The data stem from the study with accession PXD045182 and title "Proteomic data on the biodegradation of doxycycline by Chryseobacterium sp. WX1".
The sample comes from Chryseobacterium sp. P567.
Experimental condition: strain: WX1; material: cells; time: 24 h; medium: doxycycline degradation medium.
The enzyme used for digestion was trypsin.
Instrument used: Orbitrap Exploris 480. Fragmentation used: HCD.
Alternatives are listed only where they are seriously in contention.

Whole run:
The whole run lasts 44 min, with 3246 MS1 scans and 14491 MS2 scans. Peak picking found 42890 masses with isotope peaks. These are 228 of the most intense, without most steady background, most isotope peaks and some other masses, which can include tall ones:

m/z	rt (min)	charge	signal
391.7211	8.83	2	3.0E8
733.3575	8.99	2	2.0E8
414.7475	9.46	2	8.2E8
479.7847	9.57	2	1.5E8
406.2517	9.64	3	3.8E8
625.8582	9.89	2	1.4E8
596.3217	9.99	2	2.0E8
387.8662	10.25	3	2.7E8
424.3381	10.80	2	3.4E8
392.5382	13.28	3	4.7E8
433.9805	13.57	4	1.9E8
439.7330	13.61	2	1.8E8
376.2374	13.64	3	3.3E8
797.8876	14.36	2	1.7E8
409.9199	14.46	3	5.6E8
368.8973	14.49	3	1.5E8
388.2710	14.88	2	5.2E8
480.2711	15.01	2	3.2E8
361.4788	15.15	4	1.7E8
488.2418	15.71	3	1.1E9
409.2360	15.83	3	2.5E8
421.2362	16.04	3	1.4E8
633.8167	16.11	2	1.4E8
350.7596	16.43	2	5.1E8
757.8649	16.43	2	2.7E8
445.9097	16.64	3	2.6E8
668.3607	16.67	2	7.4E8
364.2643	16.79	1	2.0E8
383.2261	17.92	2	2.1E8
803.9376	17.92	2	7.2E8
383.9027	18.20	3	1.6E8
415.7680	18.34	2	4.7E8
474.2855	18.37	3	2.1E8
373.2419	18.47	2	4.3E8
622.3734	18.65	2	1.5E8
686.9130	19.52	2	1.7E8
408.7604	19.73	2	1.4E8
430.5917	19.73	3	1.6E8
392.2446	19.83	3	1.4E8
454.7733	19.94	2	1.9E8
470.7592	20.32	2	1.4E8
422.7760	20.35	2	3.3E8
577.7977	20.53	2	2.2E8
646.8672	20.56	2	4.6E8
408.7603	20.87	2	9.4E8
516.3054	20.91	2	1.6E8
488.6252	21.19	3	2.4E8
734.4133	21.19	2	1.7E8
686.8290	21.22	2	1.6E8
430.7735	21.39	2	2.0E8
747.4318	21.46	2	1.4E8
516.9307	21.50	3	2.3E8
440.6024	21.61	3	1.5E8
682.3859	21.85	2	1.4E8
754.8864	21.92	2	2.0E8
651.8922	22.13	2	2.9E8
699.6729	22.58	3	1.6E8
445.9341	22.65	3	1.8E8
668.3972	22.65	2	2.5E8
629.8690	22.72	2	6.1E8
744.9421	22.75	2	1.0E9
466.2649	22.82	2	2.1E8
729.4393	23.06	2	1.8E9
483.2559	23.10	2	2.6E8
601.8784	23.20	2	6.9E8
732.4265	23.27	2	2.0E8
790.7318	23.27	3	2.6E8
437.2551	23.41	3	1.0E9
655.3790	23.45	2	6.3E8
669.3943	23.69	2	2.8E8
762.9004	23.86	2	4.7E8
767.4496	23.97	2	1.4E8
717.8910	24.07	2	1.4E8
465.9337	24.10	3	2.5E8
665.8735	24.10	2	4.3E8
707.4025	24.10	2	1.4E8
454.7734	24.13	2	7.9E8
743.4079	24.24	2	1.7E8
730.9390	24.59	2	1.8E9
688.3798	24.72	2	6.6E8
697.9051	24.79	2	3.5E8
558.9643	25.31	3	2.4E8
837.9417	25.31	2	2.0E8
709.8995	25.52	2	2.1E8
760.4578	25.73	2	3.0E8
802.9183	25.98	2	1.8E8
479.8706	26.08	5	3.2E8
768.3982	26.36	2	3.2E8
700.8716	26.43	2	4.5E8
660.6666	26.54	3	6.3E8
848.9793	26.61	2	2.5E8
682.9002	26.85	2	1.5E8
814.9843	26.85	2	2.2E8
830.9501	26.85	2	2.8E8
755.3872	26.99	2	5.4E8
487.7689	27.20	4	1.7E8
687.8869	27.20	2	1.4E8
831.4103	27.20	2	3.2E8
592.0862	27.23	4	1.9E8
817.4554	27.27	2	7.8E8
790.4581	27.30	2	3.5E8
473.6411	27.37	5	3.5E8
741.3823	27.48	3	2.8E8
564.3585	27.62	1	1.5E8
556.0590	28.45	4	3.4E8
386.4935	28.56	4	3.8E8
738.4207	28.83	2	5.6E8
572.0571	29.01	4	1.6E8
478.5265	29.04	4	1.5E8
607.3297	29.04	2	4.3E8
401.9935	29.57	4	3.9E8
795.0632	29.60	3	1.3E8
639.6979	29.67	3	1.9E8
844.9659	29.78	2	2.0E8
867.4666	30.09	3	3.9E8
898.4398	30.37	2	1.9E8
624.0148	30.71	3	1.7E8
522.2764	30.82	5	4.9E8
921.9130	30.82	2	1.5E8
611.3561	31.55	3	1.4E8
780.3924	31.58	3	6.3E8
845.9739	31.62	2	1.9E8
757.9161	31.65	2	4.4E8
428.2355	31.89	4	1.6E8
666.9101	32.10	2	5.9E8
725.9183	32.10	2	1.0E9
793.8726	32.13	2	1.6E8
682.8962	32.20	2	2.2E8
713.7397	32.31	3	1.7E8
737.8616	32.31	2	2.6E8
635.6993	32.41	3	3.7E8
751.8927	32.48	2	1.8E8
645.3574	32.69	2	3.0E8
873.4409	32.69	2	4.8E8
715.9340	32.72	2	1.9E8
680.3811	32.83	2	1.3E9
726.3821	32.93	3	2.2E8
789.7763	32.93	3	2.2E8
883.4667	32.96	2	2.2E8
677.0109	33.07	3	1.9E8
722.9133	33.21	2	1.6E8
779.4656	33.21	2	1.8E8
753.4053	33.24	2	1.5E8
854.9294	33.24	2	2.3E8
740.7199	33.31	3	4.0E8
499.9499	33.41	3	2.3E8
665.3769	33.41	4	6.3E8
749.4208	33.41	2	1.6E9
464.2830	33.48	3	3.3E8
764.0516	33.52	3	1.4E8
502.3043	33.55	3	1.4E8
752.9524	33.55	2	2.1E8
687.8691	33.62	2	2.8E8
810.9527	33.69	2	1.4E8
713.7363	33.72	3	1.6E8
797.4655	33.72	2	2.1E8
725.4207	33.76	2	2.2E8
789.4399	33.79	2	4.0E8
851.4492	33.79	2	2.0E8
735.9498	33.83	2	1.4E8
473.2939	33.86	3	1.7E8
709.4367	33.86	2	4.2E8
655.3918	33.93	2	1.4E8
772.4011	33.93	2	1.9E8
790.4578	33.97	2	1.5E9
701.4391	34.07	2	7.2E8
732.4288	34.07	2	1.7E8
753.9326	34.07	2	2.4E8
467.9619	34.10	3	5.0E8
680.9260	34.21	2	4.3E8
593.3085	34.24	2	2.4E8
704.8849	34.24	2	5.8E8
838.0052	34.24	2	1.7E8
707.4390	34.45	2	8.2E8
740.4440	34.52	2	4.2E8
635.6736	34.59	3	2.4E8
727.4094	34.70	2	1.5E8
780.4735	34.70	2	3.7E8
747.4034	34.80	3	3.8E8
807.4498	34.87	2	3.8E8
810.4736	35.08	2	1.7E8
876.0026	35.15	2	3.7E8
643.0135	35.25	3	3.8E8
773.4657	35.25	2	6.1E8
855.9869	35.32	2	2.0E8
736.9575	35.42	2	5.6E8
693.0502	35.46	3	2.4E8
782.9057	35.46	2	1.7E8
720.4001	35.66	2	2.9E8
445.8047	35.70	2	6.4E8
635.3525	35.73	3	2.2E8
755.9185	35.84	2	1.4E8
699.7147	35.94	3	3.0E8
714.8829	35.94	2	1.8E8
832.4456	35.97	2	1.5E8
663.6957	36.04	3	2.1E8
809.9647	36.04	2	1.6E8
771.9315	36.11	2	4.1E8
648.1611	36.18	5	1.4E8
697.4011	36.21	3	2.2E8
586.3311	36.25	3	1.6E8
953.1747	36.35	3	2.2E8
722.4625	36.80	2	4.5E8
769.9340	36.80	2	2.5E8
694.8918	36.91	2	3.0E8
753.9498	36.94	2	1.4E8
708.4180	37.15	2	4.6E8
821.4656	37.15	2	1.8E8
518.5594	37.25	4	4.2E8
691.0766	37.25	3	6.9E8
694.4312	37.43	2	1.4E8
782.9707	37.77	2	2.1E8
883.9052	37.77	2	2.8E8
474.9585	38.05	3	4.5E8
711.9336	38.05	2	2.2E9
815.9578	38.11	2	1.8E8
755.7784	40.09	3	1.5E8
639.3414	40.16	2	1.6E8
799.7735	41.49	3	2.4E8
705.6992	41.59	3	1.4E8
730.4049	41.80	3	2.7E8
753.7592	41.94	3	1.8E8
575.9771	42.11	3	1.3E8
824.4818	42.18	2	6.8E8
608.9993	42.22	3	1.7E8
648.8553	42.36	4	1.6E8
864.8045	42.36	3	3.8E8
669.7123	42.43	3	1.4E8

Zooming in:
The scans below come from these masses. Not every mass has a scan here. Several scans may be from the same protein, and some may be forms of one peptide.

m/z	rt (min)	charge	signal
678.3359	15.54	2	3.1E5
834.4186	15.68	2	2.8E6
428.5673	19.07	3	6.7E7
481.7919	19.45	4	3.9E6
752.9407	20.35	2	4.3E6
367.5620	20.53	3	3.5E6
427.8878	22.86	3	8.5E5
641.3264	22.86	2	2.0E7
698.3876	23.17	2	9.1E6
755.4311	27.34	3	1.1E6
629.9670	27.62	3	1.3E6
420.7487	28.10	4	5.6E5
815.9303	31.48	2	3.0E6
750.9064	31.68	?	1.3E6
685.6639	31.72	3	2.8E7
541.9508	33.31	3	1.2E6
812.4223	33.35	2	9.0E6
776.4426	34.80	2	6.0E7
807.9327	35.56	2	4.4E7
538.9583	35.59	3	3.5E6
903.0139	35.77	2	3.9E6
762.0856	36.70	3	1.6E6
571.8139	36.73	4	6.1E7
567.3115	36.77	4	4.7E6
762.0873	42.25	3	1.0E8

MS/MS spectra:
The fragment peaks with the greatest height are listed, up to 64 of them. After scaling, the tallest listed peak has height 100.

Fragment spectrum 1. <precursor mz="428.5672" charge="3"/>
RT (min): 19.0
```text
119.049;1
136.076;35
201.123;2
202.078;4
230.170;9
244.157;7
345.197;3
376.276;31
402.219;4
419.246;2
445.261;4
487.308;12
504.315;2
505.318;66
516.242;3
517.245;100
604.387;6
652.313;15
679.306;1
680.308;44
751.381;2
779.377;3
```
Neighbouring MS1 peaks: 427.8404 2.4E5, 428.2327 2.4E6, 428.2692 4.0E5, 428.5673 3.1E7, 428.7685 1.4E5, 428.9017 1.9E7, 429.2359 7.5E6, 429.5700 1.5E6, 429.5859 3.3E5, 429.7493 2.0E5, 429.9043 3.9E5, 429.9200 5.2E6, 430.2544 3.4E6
Rank 1: [+229.1629]-DGDYVEK[+229.1629] 95%
Protein: Dihydrolipoyllysine-residue succinyltransferase component of 2-oxoglutarate dehydrogenase complex (odhB, A0A411DL09, Chryseobacterium indologenes)
Interpreted peaks: 136.076 imm(Y), 230.170 whole tag, 244.157 y2-H2O++, 345.197 b1, 376.276 y1, 402.219 b2, 487.308 y2-H2O, 505.318 y2, 517.245 b3, 604.387 y3, 652.313 a4, 680.308 b4, 751.381 a5, 779.377 b5

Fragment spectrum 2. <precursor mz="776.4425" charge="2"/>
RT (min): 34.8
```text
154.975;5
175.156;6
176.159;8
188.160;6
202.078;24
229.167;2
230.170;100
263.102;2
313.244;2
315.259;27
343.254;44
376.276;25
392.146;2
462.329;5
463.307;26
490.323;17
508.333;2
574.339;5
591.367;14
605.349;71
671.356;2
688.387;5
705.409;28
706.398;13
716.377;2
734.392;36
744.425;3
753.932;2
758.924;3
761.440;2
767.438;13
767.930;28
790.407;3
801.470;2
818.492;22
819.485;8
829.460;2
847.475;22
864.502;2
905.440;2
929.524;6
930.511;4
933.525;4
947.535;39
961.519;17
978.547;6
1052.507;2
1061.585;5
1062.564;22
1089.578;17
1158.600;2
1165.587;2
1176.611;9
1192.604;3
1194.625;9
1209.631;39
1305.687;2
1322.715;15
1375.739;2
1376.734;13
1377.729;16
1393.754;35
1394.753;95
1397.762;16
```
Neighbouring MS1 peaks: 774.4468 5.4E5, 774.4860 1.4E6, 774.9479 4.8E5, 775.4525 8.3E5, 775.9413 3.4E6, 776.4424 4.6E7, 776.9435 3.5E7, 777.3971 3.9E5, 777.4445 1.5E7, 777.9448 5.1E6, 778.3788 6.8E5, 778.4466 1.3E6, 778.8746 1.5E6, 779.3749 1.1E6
Rank 1: [+229.1629]-LFDELNQSK[+229.1629] 99%
Protein: Pyridoxal phosphate homeostasis protein (EU348_21550, A0A411DT85, Chryseobacterium indologenes)
Interpreted peaks: 230.170 whole tag, 263.102 internal FD, 315.259 a1, 343.254 b1, 376.276 y1, 392.146 internal FDE, 462.329 a2, 463.307 y2, 490.323 b2, 574.339 y3-NH3, 591.367 y3, 605.349 b3, 688.387 y4-NH3, 705.409 y4, 706.398 a4, 716.377 b4-H2O, 734.392 b4, 767.438 parent-H2O++, 767.930 parent-NH3++, 801.470 y5-NH3, 818.492 y5, 819.485 a5, 829.460 b5-H2O, 847.475 b5, 929.524 y6-H2O, 930.511 y6-NH3, 933.525 a6, 947.535 y6, 961.519 b6, 1061.585 a7, 1062.564 y7, 1089.578 b7, 1158.600 b8-H2O, 1176.611 b8, 1192.604 y8-NH3, 1209.631 y8

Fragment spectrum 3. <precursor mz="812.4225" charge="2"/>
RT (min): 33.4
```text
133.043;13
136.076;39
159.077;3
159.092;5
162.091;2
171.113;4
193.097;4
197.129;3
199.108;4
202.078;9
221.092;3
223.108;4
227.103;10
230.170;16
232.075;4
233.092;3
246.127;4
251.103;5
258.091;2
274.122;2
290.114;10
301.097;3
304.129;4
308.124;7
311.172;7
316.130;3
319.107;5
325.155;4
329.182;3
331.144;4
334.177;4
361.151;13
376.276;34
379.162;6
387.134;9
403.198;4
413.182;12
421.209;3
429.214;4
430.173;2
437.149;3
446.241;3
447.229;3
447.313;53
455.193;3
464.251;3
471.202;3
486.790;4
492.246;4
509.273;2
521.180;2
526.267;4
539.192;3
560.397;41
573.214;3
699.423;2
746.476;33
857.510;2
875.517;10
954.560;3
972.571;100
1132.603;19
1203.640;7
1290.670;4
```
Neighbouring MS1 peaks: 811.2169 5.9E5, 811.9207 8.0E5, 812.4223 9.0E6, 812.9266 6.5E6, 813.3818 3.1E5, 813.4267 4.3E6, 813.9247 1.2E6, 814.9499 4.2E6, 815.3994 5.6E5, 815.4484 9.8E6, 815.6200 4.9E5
Rank 1: IGYSAC[+57.0215]PEWLAK[+229.1629] 99%
Protein: Aminotransferase (EU348_21320, A0A411DT94, Chryseobacterium indologenes)
Interpreted peaks: 133.043 imm(C(cam)), 136.076 imm(Y), 159.077 internal SA, 159.092 imm(W), 171.113 b2, 193.097 internal GY-CO, 199.108 internal PE-CO, 221.092 internal GY, 223.108 internal YS-CO, 227.103 internal PE, 230.170 whole tag, 232.075 internal AC[+57.0215], 233.092 internal YS-H2O, 251.103 internal YS, 258.091 internal C[+57.0215]P, 290.114 internal GYS-H2O, 301.097 internal SAC[+57.0215]-H2O, 308.124 internal GYS, 316.130 internal EW, 319.107 internal SAC[+57.0215], 334.177 b3, 376.276 y1, 379.162 internal GYSA, 387.134 internal C[+57.0215]PE, 403.198 b4-H2O, 413.182 internal PEW, 421.209 b4, 429.214 internal EWL, 447.313 y2, 464.251 a5, 486.790 y6++, 492.246 b5, 526.267 internal PEWL, 560.397 y3, 573.214 internal C[+57.0215]PEW, 746.476 y4, 857.510 y5-H2O, 875.517 y5, 954.560 y6-H2O, 972.571 y6, 1132.603 y7, 1203.640 y8, 1290.670 y9

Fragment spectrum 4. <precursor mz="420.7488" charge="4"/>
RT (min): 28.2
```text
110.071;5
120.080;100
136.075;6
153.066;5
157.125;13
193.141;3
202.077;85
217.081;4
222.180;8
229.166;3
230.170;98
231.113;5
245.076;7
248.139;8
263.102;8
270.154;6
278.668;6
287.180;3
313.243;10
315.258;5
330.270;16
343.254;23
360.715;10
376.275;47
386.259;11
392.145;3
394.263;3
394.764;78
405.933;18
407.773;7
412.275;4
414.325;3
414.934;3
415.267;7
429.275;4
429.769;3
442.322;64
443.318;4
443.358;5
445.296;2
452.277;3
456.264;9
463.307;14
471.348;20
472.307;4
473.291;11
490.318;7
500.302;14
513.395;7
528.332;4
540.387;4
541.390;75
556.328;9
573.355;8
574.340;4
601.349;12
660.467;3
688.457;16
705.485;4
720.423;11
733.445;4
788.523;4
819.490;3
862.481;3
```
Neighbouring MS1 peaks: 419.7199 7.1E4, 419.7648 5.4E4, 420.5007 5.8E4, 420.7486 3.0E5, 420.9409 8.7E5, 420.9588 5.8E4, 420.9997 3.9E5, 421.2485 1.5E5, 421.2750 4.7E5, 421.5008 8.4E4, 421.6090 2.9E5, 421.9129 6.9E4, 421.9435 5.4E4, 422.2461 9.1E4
Against scan 2, the neutral mass is about 128.10 Da heavier. The peaks in common include that scan's y1 and y2. Shifted by that mass: scan 2's b1 to 471.348 (b2 here), b3 to 733.445 (b4 here), b4 to 862.481 (b5 here).
Rank 1: K[+229.1629]LFDELNQSK[+229.1629] 80%; or [+229.1629]-KLFDELNQSK[+229.1629] 5%
Protein: Pyridoxal phosphate homeostasis protein (EU348_21550, A0A411DT85, Chryseobacterium indologenes)
Interpreted peaks for the leading candidate: 120.080 imm(F), 230.170 whole tag, 287.180 y3-H2O++, 330.270 a1, 376.275 y1, 392.145 internal FDE, 443.358 a2, 445.296 y2-H2O, 463.307 y2, 471.348 b2, 573.355 y3-H2O, 574.340 y3-NH3, 733.445 b4, 862.481 b5

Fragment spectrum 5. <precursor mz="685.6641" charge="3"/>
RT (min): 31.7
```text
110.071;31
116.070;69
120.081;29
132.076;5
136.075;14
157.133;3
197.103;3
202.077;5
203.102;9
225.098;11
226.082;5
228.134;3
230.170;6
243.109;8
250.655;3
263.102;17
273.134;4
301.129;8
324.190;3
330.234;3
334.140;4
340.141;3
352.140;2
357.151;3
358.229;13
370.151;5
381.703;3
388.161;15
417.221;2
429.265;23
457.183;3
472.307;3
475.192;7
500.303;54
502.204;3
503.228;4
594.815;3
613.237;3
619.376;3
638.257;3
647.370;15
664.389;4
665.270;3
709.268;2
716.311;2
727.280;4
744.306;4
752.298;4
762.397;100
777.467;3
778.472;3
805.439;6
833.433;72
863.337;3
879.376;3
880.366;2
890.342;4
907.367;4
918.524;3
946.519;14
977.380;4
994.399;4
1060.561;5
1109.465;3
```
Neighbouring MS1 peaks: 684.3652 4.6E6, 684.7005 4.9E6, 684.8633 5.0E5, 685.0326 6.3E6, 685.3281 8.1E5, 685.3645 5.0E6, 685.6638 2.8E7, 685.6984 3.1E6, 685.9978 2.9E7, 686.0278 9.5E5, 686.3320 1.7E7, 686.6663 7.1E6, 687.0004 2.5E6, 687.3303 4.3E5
Rank 1: [+229.1629]-QAAFDAINQNYSHYSP 99%
Protein: Aminotransferase (EU348_21320, A0A411DT94, Chryseobacterium indologenes)
Interpreted peaks: 110.071 imm(H), 116.070 y1, 120.081 imm(F), 136.075 imm(Y), 197.103 internal SH-CO, 203.102 y2, 225.098 internal SH, 228.134 internal IN, 230.170 whole tag, 243.109 y4-H2O++, 263.102 internal FD, 273.134 internal HY-CO, 301.129 internal HY, 330.234 a1, 334.140 internal AFD, 357.151 internal NQN, 358.229 b1, 370.151 internal YSH-H2O, 388.161 internal YSH, 429.265 b2, 472.307 a3, 475.192 internal SHYS, 500.303 b3, 502.204 internal NYSH, 503.228 y4, 619.376 a4, 647.370 b4, 762.397 b5, 805.439 a6, 833.433 b6, 918.524 a7, 946.519 b7, 1060.561 b8, 1109.465 y9

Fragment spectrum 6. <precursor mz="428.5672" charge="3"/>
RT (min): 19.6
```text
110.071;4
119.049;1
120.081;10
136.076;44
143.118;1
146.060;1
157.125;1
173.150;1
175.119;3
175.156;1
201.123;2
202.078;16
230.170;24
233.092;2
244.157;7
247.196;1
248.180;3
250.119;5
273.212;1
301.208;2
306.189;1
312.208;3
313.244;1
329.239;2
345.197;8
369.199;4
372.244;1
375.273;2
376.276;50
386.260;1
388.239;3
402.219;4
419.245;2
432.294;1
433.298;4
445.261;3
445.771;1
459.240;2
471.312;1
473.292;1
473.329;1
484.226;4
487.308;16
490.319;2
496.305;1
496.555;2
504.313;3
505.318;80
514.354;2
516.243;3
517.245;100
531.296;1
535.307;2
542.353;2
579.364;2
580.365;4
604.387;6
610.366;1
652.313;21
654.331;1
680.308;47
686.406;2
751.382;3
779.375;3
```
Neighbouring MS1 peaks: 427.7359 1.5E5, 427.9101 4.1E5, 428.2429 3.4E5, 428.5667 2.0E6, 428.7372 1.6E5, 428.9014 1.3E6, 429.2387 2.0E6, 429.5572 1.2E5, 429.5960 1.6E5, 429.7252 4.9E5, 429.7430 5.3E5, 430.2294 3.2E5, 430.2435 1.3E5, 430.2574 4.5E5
The same precursor as scan 1. Recurring here: scan 1's b1, b2, b3, b4, b5, y1, y2 and y3.
Rank 1: [+229.1629]-DGDYVEK[+229.1629] 90%
Protein: Dihydrolipoyllysine-residue succinyltransferase component of 2-oxoglutarate dehydrogenase complex (odhB, A0A411DL09, Chryseobacterium indologenes)
Interpreted peaks: 136.076 imm(Y), 230.170 whole tag, 244.157 y2-H2O++, 345.197 b1, 376.276 y1, 402.219 b2, 487.308 y2-H2O, 505.318 y2, 517.245 b3, 604.387 y3, 652.313 a4, 680.308 b4, 751.382 a5, 779.375 b5

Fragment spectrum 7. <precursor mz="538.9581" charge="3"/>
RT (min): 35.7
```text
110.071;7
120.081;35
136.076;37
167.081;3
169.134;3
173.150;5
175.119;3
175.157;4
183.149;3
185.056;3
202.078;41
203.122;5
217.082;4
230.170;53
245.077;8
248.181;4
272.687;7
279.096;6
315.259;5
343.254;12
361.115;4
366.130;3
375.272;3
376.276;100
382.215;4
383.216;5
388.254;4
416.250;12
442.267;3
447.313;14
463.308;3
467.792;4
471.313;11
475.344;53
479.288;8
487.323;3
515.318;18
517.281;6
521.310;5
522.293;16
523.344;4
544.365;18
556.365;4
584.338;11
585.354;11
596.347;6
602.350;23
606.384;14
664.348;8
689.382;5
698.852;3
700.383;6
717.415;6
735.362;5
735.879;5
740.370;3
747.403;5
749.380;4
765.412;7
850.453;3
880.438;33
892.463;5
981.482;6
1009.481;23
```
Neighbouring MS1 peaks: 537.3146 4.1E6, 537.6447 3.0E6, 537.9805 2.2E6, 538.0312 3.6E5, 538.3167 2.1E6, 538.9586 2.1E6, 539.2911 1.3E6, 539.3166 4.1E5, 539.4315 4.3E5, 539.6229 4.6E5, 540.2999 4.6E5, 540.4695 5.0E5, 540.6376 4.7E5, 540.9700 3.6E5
Rank 1: [+229.1629]-WVSYDEMVK[+229.1629] 99%
Protein: Aminotransferase (EU348_21320, A0A411DT94, Chryseobacterium indologenes)
Interpreted peaks: 136.076 imm(Y), 217.082 internal DE-CO, 230.170 whole tag, 245.077 internal DE, 279.096 internal YD, 366.130 internal SYD, 376.276 y1, 388.254 a1, 416.250 b1, 475.344 y2, 487.323 a2, 515.318 b2, 584.338 b3-H2O, 602.350 b3, 606.384 y3, 717.415 y4-H2O, 747.403 b4-H2O, 765.412 b4, 850.453 y5, 880.438 b5, 981.482 a6, 1009.481 b6

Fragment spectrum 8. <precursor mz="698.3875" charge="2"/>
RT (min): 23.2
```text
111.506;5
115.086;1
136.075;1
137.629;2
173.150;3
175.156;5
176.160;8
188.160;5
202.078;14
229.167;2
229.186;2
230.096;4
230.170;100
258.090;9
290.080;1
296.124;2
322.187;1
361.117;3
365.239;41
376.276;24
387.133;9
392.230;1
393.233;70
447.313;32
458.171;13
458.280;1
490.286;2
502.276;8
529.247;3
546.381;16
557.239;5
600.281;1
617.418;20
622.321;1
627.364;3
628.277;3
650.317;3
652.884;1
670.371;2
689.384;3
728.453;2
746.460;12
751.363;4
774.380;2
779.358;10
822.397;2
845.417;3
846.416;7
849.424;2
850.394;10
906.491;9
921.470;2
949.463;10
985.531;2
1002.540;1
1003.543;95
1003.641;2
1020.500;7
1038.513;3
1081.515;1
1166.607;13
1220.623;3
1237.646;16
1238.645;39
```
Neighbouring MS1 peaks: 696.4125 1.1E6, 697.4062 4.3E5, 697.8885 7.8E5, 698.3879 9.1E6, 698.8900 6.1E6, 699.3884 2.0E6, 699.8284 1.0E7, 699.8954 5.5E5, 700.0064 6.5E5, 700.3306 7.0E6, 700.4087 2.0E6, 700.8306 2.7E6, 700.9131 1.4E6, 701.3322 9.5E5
Rank 1: [+229.1629]-YPC[+57.0215]EAVAK[+229.1629] 99%
Protein: Deoxyguanosinetriphosphate triphosphohydrolase (EU348_08215, A0A411DU02, Chryseobacterium indologenes)
Interpreted peaks: 136.075 imm(Y), 230.096 internal PC[+57.0215]-CO, 230.170 whole tag, 258.090 internal PC[+57.0215], 290.080 internal C[+57.0215]E, 361.117 internal C[+57.0215]EA, 365.239 a1, 376.276 y1, 387.133 internal PC[+57.0215]E, 393.233 b1, 447.313 y2, 458.171 internal PC[+57.0215]EA, 490.286 b2, 502.276 y7++, 546.381 y3, 557.239 internal PC[+57.0215]EAV, 617.418 y4, 622.321 a3, 628.277 internal PC[+57.0215]EAVA, 650.317 b3, 689.384 parent-H2O++, 728.453 y5-H2O, 746.460 y5, 751.363 a4, 779.358 b4, 822.397 a5, 850.394 b5, 906.491 y6, 921.470 a6, 949.463 b6, 985.531 y7-H2O, 1003.543 y7, 1020.500 b7

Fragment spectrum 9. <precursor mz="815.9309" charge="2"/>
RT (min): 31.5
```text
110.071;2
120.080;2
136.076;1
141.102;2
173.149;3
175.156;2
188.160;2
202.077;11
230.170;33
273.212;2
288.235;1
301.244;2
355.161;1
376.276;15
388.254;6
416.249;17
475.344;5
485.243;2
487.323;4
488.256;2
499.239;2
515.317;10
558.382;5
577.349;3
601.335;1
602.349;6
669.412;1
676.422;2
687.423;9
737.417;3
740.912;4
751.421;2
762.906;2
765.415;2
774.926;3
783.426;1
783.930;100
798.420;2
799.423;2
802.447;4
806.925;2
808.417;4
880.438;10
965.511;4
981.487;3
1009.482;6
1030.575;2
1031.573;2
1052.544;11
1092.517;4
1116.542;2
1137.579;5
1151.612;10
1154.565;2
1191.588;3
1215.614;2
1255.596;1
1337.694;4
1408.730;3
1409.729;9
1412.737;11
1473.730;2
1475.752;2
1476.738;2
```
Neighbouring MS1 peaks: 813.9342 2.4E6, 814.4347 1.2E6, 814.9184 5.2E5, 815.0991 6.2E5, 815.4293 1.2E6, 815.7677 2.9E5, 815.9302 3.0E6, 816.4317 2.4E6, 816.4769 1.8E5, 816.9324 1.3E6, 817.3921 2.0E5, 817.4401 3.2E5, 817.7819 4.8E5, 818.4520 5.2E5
Against scan 7, the neutral mass is about 15.99 Da heavier. Shared peaks include scan 7's b1, b2, b3, b4, b5, b6, y1 and y2.
Rank 1: [+229.1629]-WVSYDEM[+15.9949]VK[+229.1629] 99%
Protein: Aminotransferase (EU348_21320, A0A411DT94, Chryseobacterium indologenes)
Interpreted peaks: 136.076 imm(Y), 230.170 whole tag, 376.276 y1, 388.254 a1, 416.249 b1, 475.344 y2, 487.323 a2, 515.317 b2, 558.382 y3-CH4SO, 602.349 b3, 687.423 y4-CH4SO, 737.417 a4, 751.421 y4, 765.415 b4, 783.930 parent-CH4SO++, 802.447 y5-CH4SO, 806.925 parent-H2O++, 880.438 b5, 965.511 y6-CH4SO, 981.487 a6, 1009.482 b6, 1052.544 y7-CH4SO, 1092.517 b7-CH4SO, 1116.542 y7, 1151.612 y8-CH4SO, 1191.588 b8-CH4SO, 1215.614 y8, 1255.596 b8

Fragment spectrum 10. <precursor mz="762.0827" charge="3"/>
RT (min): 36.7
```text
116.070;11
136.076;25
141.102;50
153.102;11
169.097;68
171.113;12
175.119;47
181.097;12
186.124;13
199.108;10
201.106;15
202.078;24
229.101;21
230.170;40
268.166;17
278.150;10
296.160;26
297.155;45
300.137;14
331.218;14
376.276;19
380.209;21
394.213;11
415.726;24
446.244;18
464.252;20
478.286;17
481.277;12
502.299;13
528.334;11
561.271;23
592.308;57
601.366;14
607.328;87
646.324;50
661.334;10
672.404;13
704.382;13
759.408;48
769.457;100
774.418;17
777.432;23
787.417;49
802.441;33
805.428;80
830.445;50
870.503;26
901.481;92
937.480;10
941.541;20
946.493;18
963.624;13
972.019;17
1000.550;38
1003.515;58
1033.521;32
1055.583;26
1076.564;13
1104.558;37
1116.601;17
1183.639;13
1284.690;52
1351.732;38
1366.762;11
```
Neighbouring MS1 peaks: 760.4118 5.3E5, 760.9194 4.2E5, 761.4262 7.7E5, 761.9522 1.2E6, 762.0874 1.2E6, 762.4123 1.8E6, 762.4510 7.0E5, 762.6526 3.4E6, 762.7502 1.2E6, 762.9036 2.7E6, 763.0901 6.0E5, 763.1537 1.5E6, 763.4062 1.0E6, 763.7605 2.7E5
Rank 1: [+229.1629]-TDAELAAVPALGGSPLTATGSR 99%
Protein: Dihydrolipoyllysine-residue succinyltransferase component of 2-oxoglutarate dehydrogenase complex (odhB, A0A411DL09, Chryseobacterium indologenes)
Interpreted peaks: 175.119 y1, 230.170 whole tag, 268.166 internal AVP, 331.218 b1, 446.244 b2, 592.308 y6, 646.324 b4, 759.408 b5, 802.441 y8, 830.445 b6, 901.481 b7, 946.493 y10, 1000.550 b8, 1003.515 y11, 1116.601 y12, 1284.690 y14

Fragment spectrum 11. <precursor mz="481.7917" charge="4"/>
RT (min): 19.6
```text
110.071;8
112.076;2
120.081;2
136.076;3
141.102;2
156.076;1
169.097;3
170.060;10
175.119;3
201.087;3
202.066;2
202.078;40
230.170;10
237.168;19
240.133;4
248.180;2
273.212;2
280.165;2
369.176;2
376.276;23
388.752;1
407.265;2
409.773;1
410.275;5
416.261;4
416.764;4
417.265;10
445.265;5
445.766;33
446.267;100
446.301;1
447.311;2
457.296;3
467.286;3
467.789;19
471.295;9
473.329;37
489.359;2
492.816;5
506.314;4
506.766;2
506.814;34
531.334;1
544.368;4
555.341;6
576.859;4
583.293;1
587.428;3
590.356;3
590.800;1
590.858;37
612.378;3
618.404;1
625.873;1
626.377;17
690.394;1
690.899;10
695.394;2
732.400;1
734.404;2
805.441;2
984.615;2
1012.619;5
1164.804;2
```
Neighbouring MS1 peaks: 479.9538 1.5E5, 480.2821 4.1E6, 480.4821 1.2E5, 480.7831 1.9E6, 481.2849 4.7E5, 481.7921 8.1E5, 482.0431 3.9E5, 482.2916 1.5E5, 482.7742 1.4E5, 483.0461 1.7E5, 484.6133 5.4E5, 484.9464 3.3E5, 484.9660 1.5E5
Rank 1: [+229.1629]-K[+229.1629]PEGAAPAAEAPK[+229.1629] 99%
Protein: Dihydrolipoyllysine-residue succinyltransferase component of 2-oxoglutarate dehydrogenase complex (odhB, A0A411DL09, Chryseobacterium indologenes)
Interpreted peaks: 230.170 whole tag, 237.168 y2++, 240.133 internal AAP, 369.176 internal PAAE, 376.276 y1, 407.265 b3++, 471.295 b5++, 473.329 y2, 506.814 b6++, 544.368 y3, 555.341 b7++, 587.428 b1, 590.858 b8++, 626.377 b9++, 690.899 b10++, 1012.619 b6

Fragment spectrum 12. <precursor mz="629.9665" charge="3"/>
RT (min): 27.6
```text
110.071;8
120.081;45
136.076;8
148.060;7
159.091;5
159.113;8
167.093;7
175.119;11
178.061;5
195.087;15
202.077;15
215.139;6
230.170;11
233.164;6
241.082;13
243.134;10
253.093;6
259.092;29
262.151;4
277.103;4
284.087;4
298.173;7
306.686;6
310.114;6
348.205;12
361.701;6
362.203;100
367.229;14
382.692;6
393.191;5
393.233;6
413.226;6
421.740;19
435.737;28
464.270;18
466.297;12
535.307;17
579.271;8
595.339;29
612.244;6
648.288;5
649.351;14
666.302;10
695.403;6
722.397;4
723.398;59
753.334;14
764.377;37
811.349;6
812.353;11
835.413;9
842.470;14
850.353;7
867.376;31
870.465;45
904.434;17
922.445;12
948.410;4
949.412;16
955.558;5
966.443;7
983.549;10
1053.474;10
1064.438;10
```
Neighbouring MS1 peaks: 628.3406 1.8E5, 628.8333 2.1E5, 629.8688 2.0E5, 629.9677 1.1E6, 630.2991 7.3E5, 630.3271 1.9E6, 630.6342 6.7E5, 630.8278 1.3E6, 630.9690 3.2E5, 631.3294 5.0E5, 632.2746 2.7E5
Rank 1: [+229.1629]-YAANN[+0.9840]ASVNSSWMSR 98%
Protein: Succinate dehydrogenase cytochrome b subunit (EU348_02080, A0A411DI09, Chryseobacterium indologenes)
Interpreted peaks: 136.076 imm(Y), 159.091 imm(W), 175.119 y1, 230.170 whole tag, 262.151 y2, 393.191 y3, 393.233 b1, 464.270 b2, 535.307 b3, 579.271 y4, 648.288 y5-H2O, 649.351 b4, 666.302 y5, 753.334 y6, 764.377 b5, 835.413 b6, 850.353 y7-NH3, 867.376 y7, 904.434 b7-H2O, 922.445 b7, 949.412 y8-NH3, 966.443 y8, 1053.474 y9

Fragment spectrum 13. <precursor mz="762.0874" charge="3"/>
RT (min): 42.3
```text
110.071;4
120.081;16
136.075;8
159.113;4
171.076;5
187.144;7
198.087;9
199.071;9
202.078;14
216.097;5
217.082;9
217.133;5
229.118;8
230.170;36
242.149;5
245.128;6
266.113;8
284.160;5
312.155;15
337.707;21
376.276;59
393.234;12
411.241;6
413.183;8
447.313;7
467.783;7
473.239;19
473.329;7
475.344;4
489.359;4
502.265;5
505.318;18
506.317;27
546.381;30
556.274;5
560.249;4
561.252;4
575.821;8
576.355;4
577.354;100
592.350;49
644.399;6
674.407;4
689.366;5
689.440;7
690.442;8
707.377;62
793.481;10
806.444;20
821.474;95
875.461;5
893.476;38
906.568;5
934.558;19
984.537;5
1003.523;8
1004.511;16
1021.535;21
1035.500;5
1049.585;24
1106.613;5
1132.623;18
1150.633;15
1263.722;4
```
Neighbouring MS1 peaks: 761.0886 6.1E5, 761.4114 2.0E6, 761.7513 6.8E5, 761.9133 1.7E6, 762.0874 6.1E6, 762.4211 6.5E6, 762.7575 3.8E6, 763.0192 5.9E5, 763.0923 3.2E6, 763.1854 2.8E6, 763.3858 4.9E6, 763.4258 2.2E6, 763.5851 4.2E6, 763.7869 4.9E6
Rank 1: [+229.1629]-YIAPFIDTIQSVDSEK[+229.1629] 99%
Protein: a variant or close relative of Pyridoxal phosphate homeostasis protein (EU348_21550, A0A411DT85, Chryseobacterium indologenes)
Interpreted peaks: 120.081 imm(F), 136.075 imm(Y), 198.087 internal QS-H2O, 199.071 internal DT-H2O, 216.097 internal QS, 217.082 internal DT, 217.133 internal PF-CO, 229.118 internal ID, 230.170 whole tag, 242.149 internal IQ, 245.128 internal PF, 376.276 y1, 393.234 b1, 473.239 internal PFID, 502.265 y7-H2O++, 505.318 y2, 506.317 b2, 577.354 b3, 592.350 y3, 674.407 b4, 689.366 y4-H2O, 707.377 y4, 793.481 a5, 806.444 y5, 821.474 b5, 875.461 y6-H2O, 893.476 y6, 906.568 a6, 934.558 b6, 1003.523 y7-H2O, 1004.511 y7-NH3, 1021.535 y7, 1049.585 b7, 1132.623 b8-H2O, 1150.633 b8, 1263.722 b9

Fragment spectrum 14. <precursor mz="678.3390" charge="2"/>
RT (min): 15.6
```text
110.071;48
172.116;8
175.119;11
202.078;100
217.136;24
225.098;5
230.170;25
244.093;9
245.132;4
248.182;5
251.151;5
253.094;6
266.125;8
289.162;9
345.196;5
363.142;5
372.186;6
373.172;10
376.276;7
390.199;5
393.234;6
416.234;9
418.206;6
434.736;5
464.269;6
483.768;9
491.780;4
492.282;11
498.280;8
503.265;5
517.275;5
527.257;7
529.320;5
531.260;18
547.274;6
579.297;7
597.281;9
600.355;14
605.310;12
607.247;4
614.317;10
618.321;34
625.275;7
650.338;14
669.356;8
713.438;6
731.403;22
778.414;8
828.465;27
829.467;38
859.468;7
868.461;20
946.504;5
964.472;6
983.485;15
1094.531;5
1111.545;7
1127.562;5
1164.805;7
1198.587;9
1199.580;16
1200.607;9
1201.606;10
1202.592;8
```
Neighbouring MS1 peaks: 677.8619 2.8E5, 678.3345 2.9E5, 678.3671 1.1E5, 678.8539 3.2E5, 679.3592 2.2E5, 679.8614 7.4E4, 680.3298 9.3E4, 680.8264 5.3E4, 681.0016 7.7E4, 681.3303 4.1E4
Rank 1: MLQDHITVENR 99%
Protein: DUF2750 domain-containing protein (AOB46_13415, A0A0N0ZU65, Chryseobacterium indologenes)
Interpreted peaks: 110.071 imm(H), 175.119 y1, 217.136 a2, 245.132 b2, 289.162 y2, 345.196 a3, 418.206 y3, 434.736 y7++, 517.275 y4, 547.274 y9-H2O++, 597.281 a5, 618.321 y5, 625.275 b5, 731.403 y6, 868.461 y7, 983.485 y8, 1094.531 y9-NH3, 1111.545 y9

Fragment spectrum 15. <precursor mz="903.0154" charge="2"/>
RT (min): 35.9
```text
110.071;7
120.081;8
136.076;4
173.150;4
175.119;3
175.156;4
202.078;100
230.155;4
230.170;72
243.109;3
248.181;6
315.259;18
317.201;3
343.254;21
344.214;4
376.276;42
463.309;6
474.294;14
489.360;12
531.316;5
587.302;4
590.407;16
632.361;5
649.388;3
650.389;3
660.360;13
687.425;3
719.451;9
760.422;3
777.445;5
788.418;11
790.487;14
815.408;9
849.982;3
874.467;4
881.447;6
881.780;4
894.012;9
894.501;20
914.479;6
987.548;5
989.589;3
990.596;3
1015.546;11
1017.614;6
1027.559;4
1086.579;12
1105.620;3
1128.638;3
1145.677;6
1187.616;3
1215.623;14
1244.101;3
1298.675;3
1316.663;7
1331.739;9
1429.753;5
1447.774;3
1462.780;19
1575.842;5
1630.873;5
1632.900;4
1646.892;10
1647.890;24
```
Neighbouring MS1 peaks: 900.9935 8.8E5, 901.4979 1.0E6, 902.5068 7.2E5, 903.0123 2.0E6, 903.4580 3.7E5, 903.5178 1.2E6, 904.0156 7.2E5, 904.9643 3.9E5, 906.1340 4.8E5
Rank 1: [+229.1629]-IMGEQNLAETLK[+229.1629] 99%
Protein: M1 family peptidase (EG352_15875, A0AAD0YXY1, Chryseobacterium indologenes)
Interpreted peaks: 230.170 whole tag, 243.109 internal QN, 315.259 a1, 343.254 b1, 376.276 y1, 474.294 b2, 489.360 y2, 531.316 b3, 590.407 y3, 632.361 a4, 660.360 b4, 719.451 y4, 760.422 a5, 788.418 b5, 790.487 y5, 894.012 parent-H2O++, 894.501 parent-NH3++, 987.548 a7, 1015.546 b7, 1017.614 y7, 1086.579 b8, 1128.638 y8-NH3, 1145.677 y8, 1215.623 b9, 1316.663 b10, 1331.739 y10, 1429.753 b11, 1462.780 y11

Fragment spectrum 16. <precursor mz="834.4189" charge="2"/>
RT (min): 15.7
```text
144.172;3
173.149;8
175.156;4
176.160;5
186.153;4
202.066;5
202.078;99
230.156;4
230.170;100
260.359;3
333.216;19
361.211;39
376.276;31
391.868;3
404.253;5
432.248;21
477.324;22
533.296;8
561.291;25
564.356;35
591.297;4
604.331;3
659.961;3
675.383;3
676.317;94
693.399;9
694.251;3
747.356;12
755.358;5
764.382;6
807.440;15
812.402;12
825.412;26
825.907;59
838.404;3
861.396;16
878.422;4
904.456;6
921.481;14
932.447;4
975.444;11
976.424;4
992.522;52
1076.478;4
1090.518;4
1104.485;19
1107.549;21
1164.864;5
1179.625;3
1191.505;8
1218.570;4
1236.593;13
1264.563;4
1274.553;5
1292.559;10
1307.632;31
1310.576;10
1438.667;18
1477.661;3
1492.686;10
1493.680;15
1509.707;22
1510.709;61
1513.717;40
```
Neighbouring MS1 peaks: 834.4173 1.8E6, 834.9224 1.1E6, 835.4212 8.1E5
Rank 1: [+229.1629]-MAEDANNESTK[+229.1629] 99%
Protein: M20/M25/M40 family metallo-hydrolase (EU348_16010, A0A411DQG1, Chryseobacterium indologenes)
Interpreted peaks: 230.170 whole tag, 333.216 a1, 361.211 b1, 376.276 y1, 404.253 a2, 432.248 b2, 477.324 y2, 533.296 a3, 561.291 b3, 564.356 y3, 675.383 y4-H2O, 676.317 b4, 693.399 y4, 747.356 b5, 807.440 y5, 825.412 parent-H2O++, 825.907 parent-NH3++, 861.396 b6, 904.456 y6-NH3, 921.481 y6, 975.444 b7, 992.522 y7, 1090.518 y8-NH3, 1104.485 b8, 1107.549 y8, 1191.505 b9, 1218.570 y9-H2O, 1236.593 y9, 1264.563 a10, 1274.553 b10-H2O, 1292.559 b10, 1307.632 y10

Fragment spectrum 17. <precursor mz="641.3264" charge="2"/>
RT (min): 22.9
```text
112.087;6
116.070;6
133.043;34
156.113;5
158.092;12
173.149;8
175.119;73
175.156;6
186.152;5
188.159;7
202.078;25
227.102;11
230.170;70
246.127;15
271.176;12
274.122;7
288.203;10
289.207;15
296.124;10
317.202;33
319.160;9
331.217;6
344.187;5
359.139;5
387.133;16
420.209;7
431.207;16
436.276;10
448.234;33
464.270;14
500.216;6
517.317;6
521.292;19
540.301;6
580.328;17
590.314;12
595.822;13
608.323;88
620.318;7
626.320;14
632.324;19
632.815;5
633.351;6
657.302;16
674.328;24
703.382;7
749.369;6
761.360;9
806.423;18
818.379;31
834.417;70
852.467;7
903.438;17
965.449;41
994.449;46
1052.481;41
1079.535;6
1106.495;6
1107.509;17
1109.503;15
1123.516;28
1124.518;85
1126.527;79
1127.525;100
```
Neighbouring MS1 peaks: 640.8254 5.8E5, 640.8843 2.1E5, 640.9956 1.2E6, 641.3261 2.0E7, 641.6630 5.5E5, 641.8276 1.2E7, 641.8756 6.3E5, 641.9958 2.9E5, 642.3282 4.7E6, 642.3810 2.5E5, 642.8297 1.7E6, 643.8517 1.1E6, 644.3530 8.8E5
Rank 1: [+229.1629]-SFGSPEC[+57.0215]IR 99%
Protein: Aminotransferase (EU348_21320, A0A411DT94, Chryseobacterium indologenes)
Interpreted peaks: 112.087 imm(R-NH3), 133.043 imm(C(cam)), 158.092 y1-NH3, 175.119 y1, 227.102 internal PE, 230.170 whole tag, 246.127 internal C[+57.0215]I-CO, 271.176 y2-NH3, 274.122 internal C[+57.0215]I, 288.203 y2, 289.207 a1, 317.202 b1, 387.133 internal PEC[+57.0215], 431.207 y3-NH3, 436.276 a2, 448.234 y3, 464.270 b2, 500.216 internal PEC[+57.0215]I, 521.292 b3, 580.328 a4, 590.314 b4-H2O, 608.323 b4, 632.324 parent-H2O++, 632.815 parent-NH3++, 657.302 y5-NH3, 674.328 y5, 761.360 y6, 806.423 a6, 818.379 y7, 834.417 b6, 965.449 y8, 994.449 b7

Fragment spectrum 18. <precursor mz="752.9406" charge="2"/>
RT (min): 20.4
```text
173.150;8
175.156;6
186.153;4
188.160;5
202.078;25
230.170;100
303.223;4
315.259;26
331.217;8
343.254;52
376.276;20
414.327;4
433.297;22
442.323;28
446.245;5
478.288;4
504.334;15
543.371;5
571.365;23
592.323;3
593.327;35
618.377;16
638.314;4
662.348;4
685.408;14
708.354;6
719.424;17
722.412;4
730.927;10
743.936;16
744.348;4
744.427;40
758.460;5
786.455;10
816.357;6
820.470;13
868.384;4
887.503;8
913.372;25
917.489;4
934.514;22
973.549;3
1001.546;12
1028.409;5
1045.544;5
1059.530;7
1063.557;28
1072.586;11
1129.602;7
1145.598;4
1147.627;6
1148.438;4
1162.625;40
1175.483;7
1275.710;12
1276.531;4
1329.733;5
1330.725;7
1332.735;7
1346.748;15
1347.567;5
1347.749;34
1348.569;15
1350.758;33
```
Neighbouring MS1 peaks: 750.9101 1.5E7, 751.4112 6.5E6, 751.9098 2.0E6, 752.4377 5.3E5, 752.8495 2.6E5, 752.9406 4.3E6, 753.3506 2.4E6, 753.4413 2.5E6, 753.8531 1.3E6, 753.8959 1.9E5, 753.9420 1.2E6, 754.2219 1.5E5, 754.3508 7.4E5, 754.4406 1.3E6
Rank 1: [+229.1629]-IVENTTNAGK[+229.1629] 50%; or [+229.1629]-LVENTTNAGK[+229.1629] 50%
Protein: NAD-dependent epimerase/dehydratase family protein (EU348_02425, A0A411DIC5, Chryseobacterium indologenes)
Interpreted peaks for the leading candidate: 230.170 whole tag, 315.259 a1, 343.254 b1, 376.276 y1, 414.327 a2, 433.297 y2, 442.323 b2, 504.334 y3, 543.371 a3, 571.365 b3, 618.377 y4, 685.408 b4, 719.424 y5, 743.936 parent-H2O++, 744.427 parent-NH3++, 758.460 a5, 786.455 b5, 820.470 y6, 887.503 b6, 917.489 y7-NH3, 934.514 y7, 973.549 a7, 1001.546 b7, 1045.544 y8-H2O, 1063.557 y8, 1072.586 b8, 1129.602 b9, 1145.598 y9-NH3, 1162.625 y9

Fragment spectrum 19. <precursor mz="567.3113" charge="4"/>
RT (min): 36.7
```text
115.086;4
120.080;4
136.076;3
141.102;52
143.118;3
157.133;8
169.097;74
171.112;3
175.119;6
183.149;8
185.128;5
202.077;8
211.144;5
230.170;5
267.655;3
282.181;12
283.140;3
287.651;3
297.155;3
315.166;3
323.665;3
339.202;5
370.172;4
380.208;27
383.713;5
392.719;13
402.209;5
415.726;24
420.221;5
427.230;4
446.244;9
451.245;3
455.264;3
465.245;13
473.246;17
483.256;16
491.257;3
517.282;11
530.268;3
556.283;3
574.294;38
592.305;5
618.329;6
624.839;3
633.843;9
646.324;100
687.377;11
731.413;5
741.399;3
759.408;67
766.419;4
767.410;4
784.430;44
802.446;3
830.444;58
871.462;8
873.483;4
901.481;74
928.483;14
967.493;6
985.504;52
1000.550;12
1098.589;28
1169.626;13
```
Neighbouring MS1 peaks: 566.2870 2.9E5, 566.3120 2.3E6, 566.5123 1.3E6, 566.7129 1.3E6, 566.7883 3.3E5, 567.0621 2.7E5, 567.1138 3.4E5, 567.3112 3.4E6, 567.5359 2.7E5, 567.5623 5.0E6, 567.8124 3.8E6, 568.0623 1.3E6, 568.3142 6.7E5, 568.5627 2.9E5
Rank 1: not identified

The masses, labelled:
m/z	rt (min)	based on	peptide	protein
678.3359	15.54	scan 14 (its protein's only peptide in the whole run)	MLQDHITVENR	DUF2750 domain-containing protein (A0A0N0ZU65) (rests on one peptide)
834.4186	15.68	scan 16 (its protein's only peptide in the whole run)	[+229.1629]-MAEDANNESTK[+229.1629]	M20/M25/M40 family metallo-hydrolase (A0A411DQG1) (rests on one peptide)
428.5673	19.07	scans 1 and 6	[+229.1629]-DGDYVEK[+229.1629]	odhB
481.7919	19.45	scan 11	[+229.1629]-K[+229.1629]PEGAAPAAEAPK[+229.1629]	odhB
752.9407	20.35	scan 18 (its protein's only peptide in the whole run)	[+229.1629]-IVENTTNAGK[+229.1629] (I or L uncertain)	NAD-dependent epimerase/dehydratase family protein (A0A411DIC5) (rests on one peptide)
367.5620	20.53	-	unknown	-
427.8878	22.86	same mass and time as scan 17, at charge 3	[+229.1629]-SFGSPEC[+57.0215]IR	Aminotransferase (A0A411DT94)
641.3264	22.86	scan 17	[+229.1629]-SFGSPEC[+57.0215]IR	Aminotransferase (A0A411DT94)
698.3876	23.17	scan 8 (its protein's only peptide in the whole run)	[+229.1629]-YPC[+57.0215]EAVAK[+229.1629]	Deoxyguanosinetriphosphate triphosphohydrolase (A0A411DU02) (rests on one peptide)
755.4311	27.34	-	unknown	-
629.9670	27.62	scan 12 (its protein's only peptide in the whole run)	[+229.1629]-YAANN[+0.9840]ASVNSSWMSR	Succinate dehydrogenase cytochrome b subunit (A0A411DI09) (rests on one peptide)
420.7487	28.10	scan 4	K[+229.1629]LFDELNQSK[+229.1629] (site uncertain)	Pyridoxal phosphate homeostasis protein (A0A411DT85)
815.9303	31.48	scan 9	[+229.1629]-WVSYDEM[+15.9949]VK[+229.1629]	Aminotransferase (A0A411DT94)
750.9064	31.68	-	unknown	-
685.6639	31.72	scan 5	[+229.1629]-QAAFDAINQNYSHYSP	Aminotransferase (A0A411DT94)
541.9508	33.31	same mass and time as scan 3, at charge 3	IGYSAC[+57.0215]PEWLAK[+229.1629]	Aminotransferase (A0A411DT94)
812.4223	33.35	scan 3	IGYSAC[+57.0215]PEWLAK[+229.1629]	Aminotransferase (A0A411DT94)
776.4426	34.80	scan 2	[+229.1629]-LFDELNQSK[+229.1629]	Pyridoxal phosphate homeostasis protein (A0A411DT85)
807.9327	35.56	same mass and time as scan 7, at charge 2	[+229.1629]-WVSYDEMVK[+229.1629]	Aminotransferase (A0A411DT94)
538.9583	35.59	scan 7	[+229.1629]-WVSYDEMVK[+229.1629]	Aminotransferase (A0A411DT94)
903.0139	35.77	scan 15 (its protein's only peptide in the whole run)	[+229.1629]-IMGEQNLAETLK[+229.1629]	M1 family peptidase (A0AAD0YXY1) (rests on one peptide)
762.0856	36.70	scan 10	[+229.1629]-TDAELAAVPALGGSPLTATGSR	odhB
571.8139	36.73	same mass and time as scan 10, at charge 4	[+229.1629]-TDAELAAVPALGGSPLTATGSR	odhB
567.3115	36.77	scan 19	unknown	-
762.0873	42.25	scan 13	[+229.1629]-YIAPFIDTIQSVDSEK[+229.1629]	a variant or close relative of Pyridoxal phosphate homeostasis protein (A0A411DT85)

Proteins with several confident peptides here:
- Scans 1, 6, 10 and 11: 3 peptides of Dihydrolipoyllysine-residue succinyltransferase component of 2-oxoglutarate dehydrogenase complex (odhB, A0A411DL09, Chryseobacterium indologenes). These scans cover residues 27-33, 82-94 and 157-178 of its 417 residues.
- Scans 2, 4 and 13: 3 peptides of Pyridoxal phosphate homeostasis protein (EU348_21550, A0A411DT85, Chryseobacterium indologenes) or of its close relatives.
- Scans 3, 5, 7, 9 and 17: 4 peptides of Aminotransferase (EU348_21320, A0A411DT94, Chryseobacterium indologenes). These scans cover residues 51-66, 125-133, 246-257 and 364-372 of its 397 residues.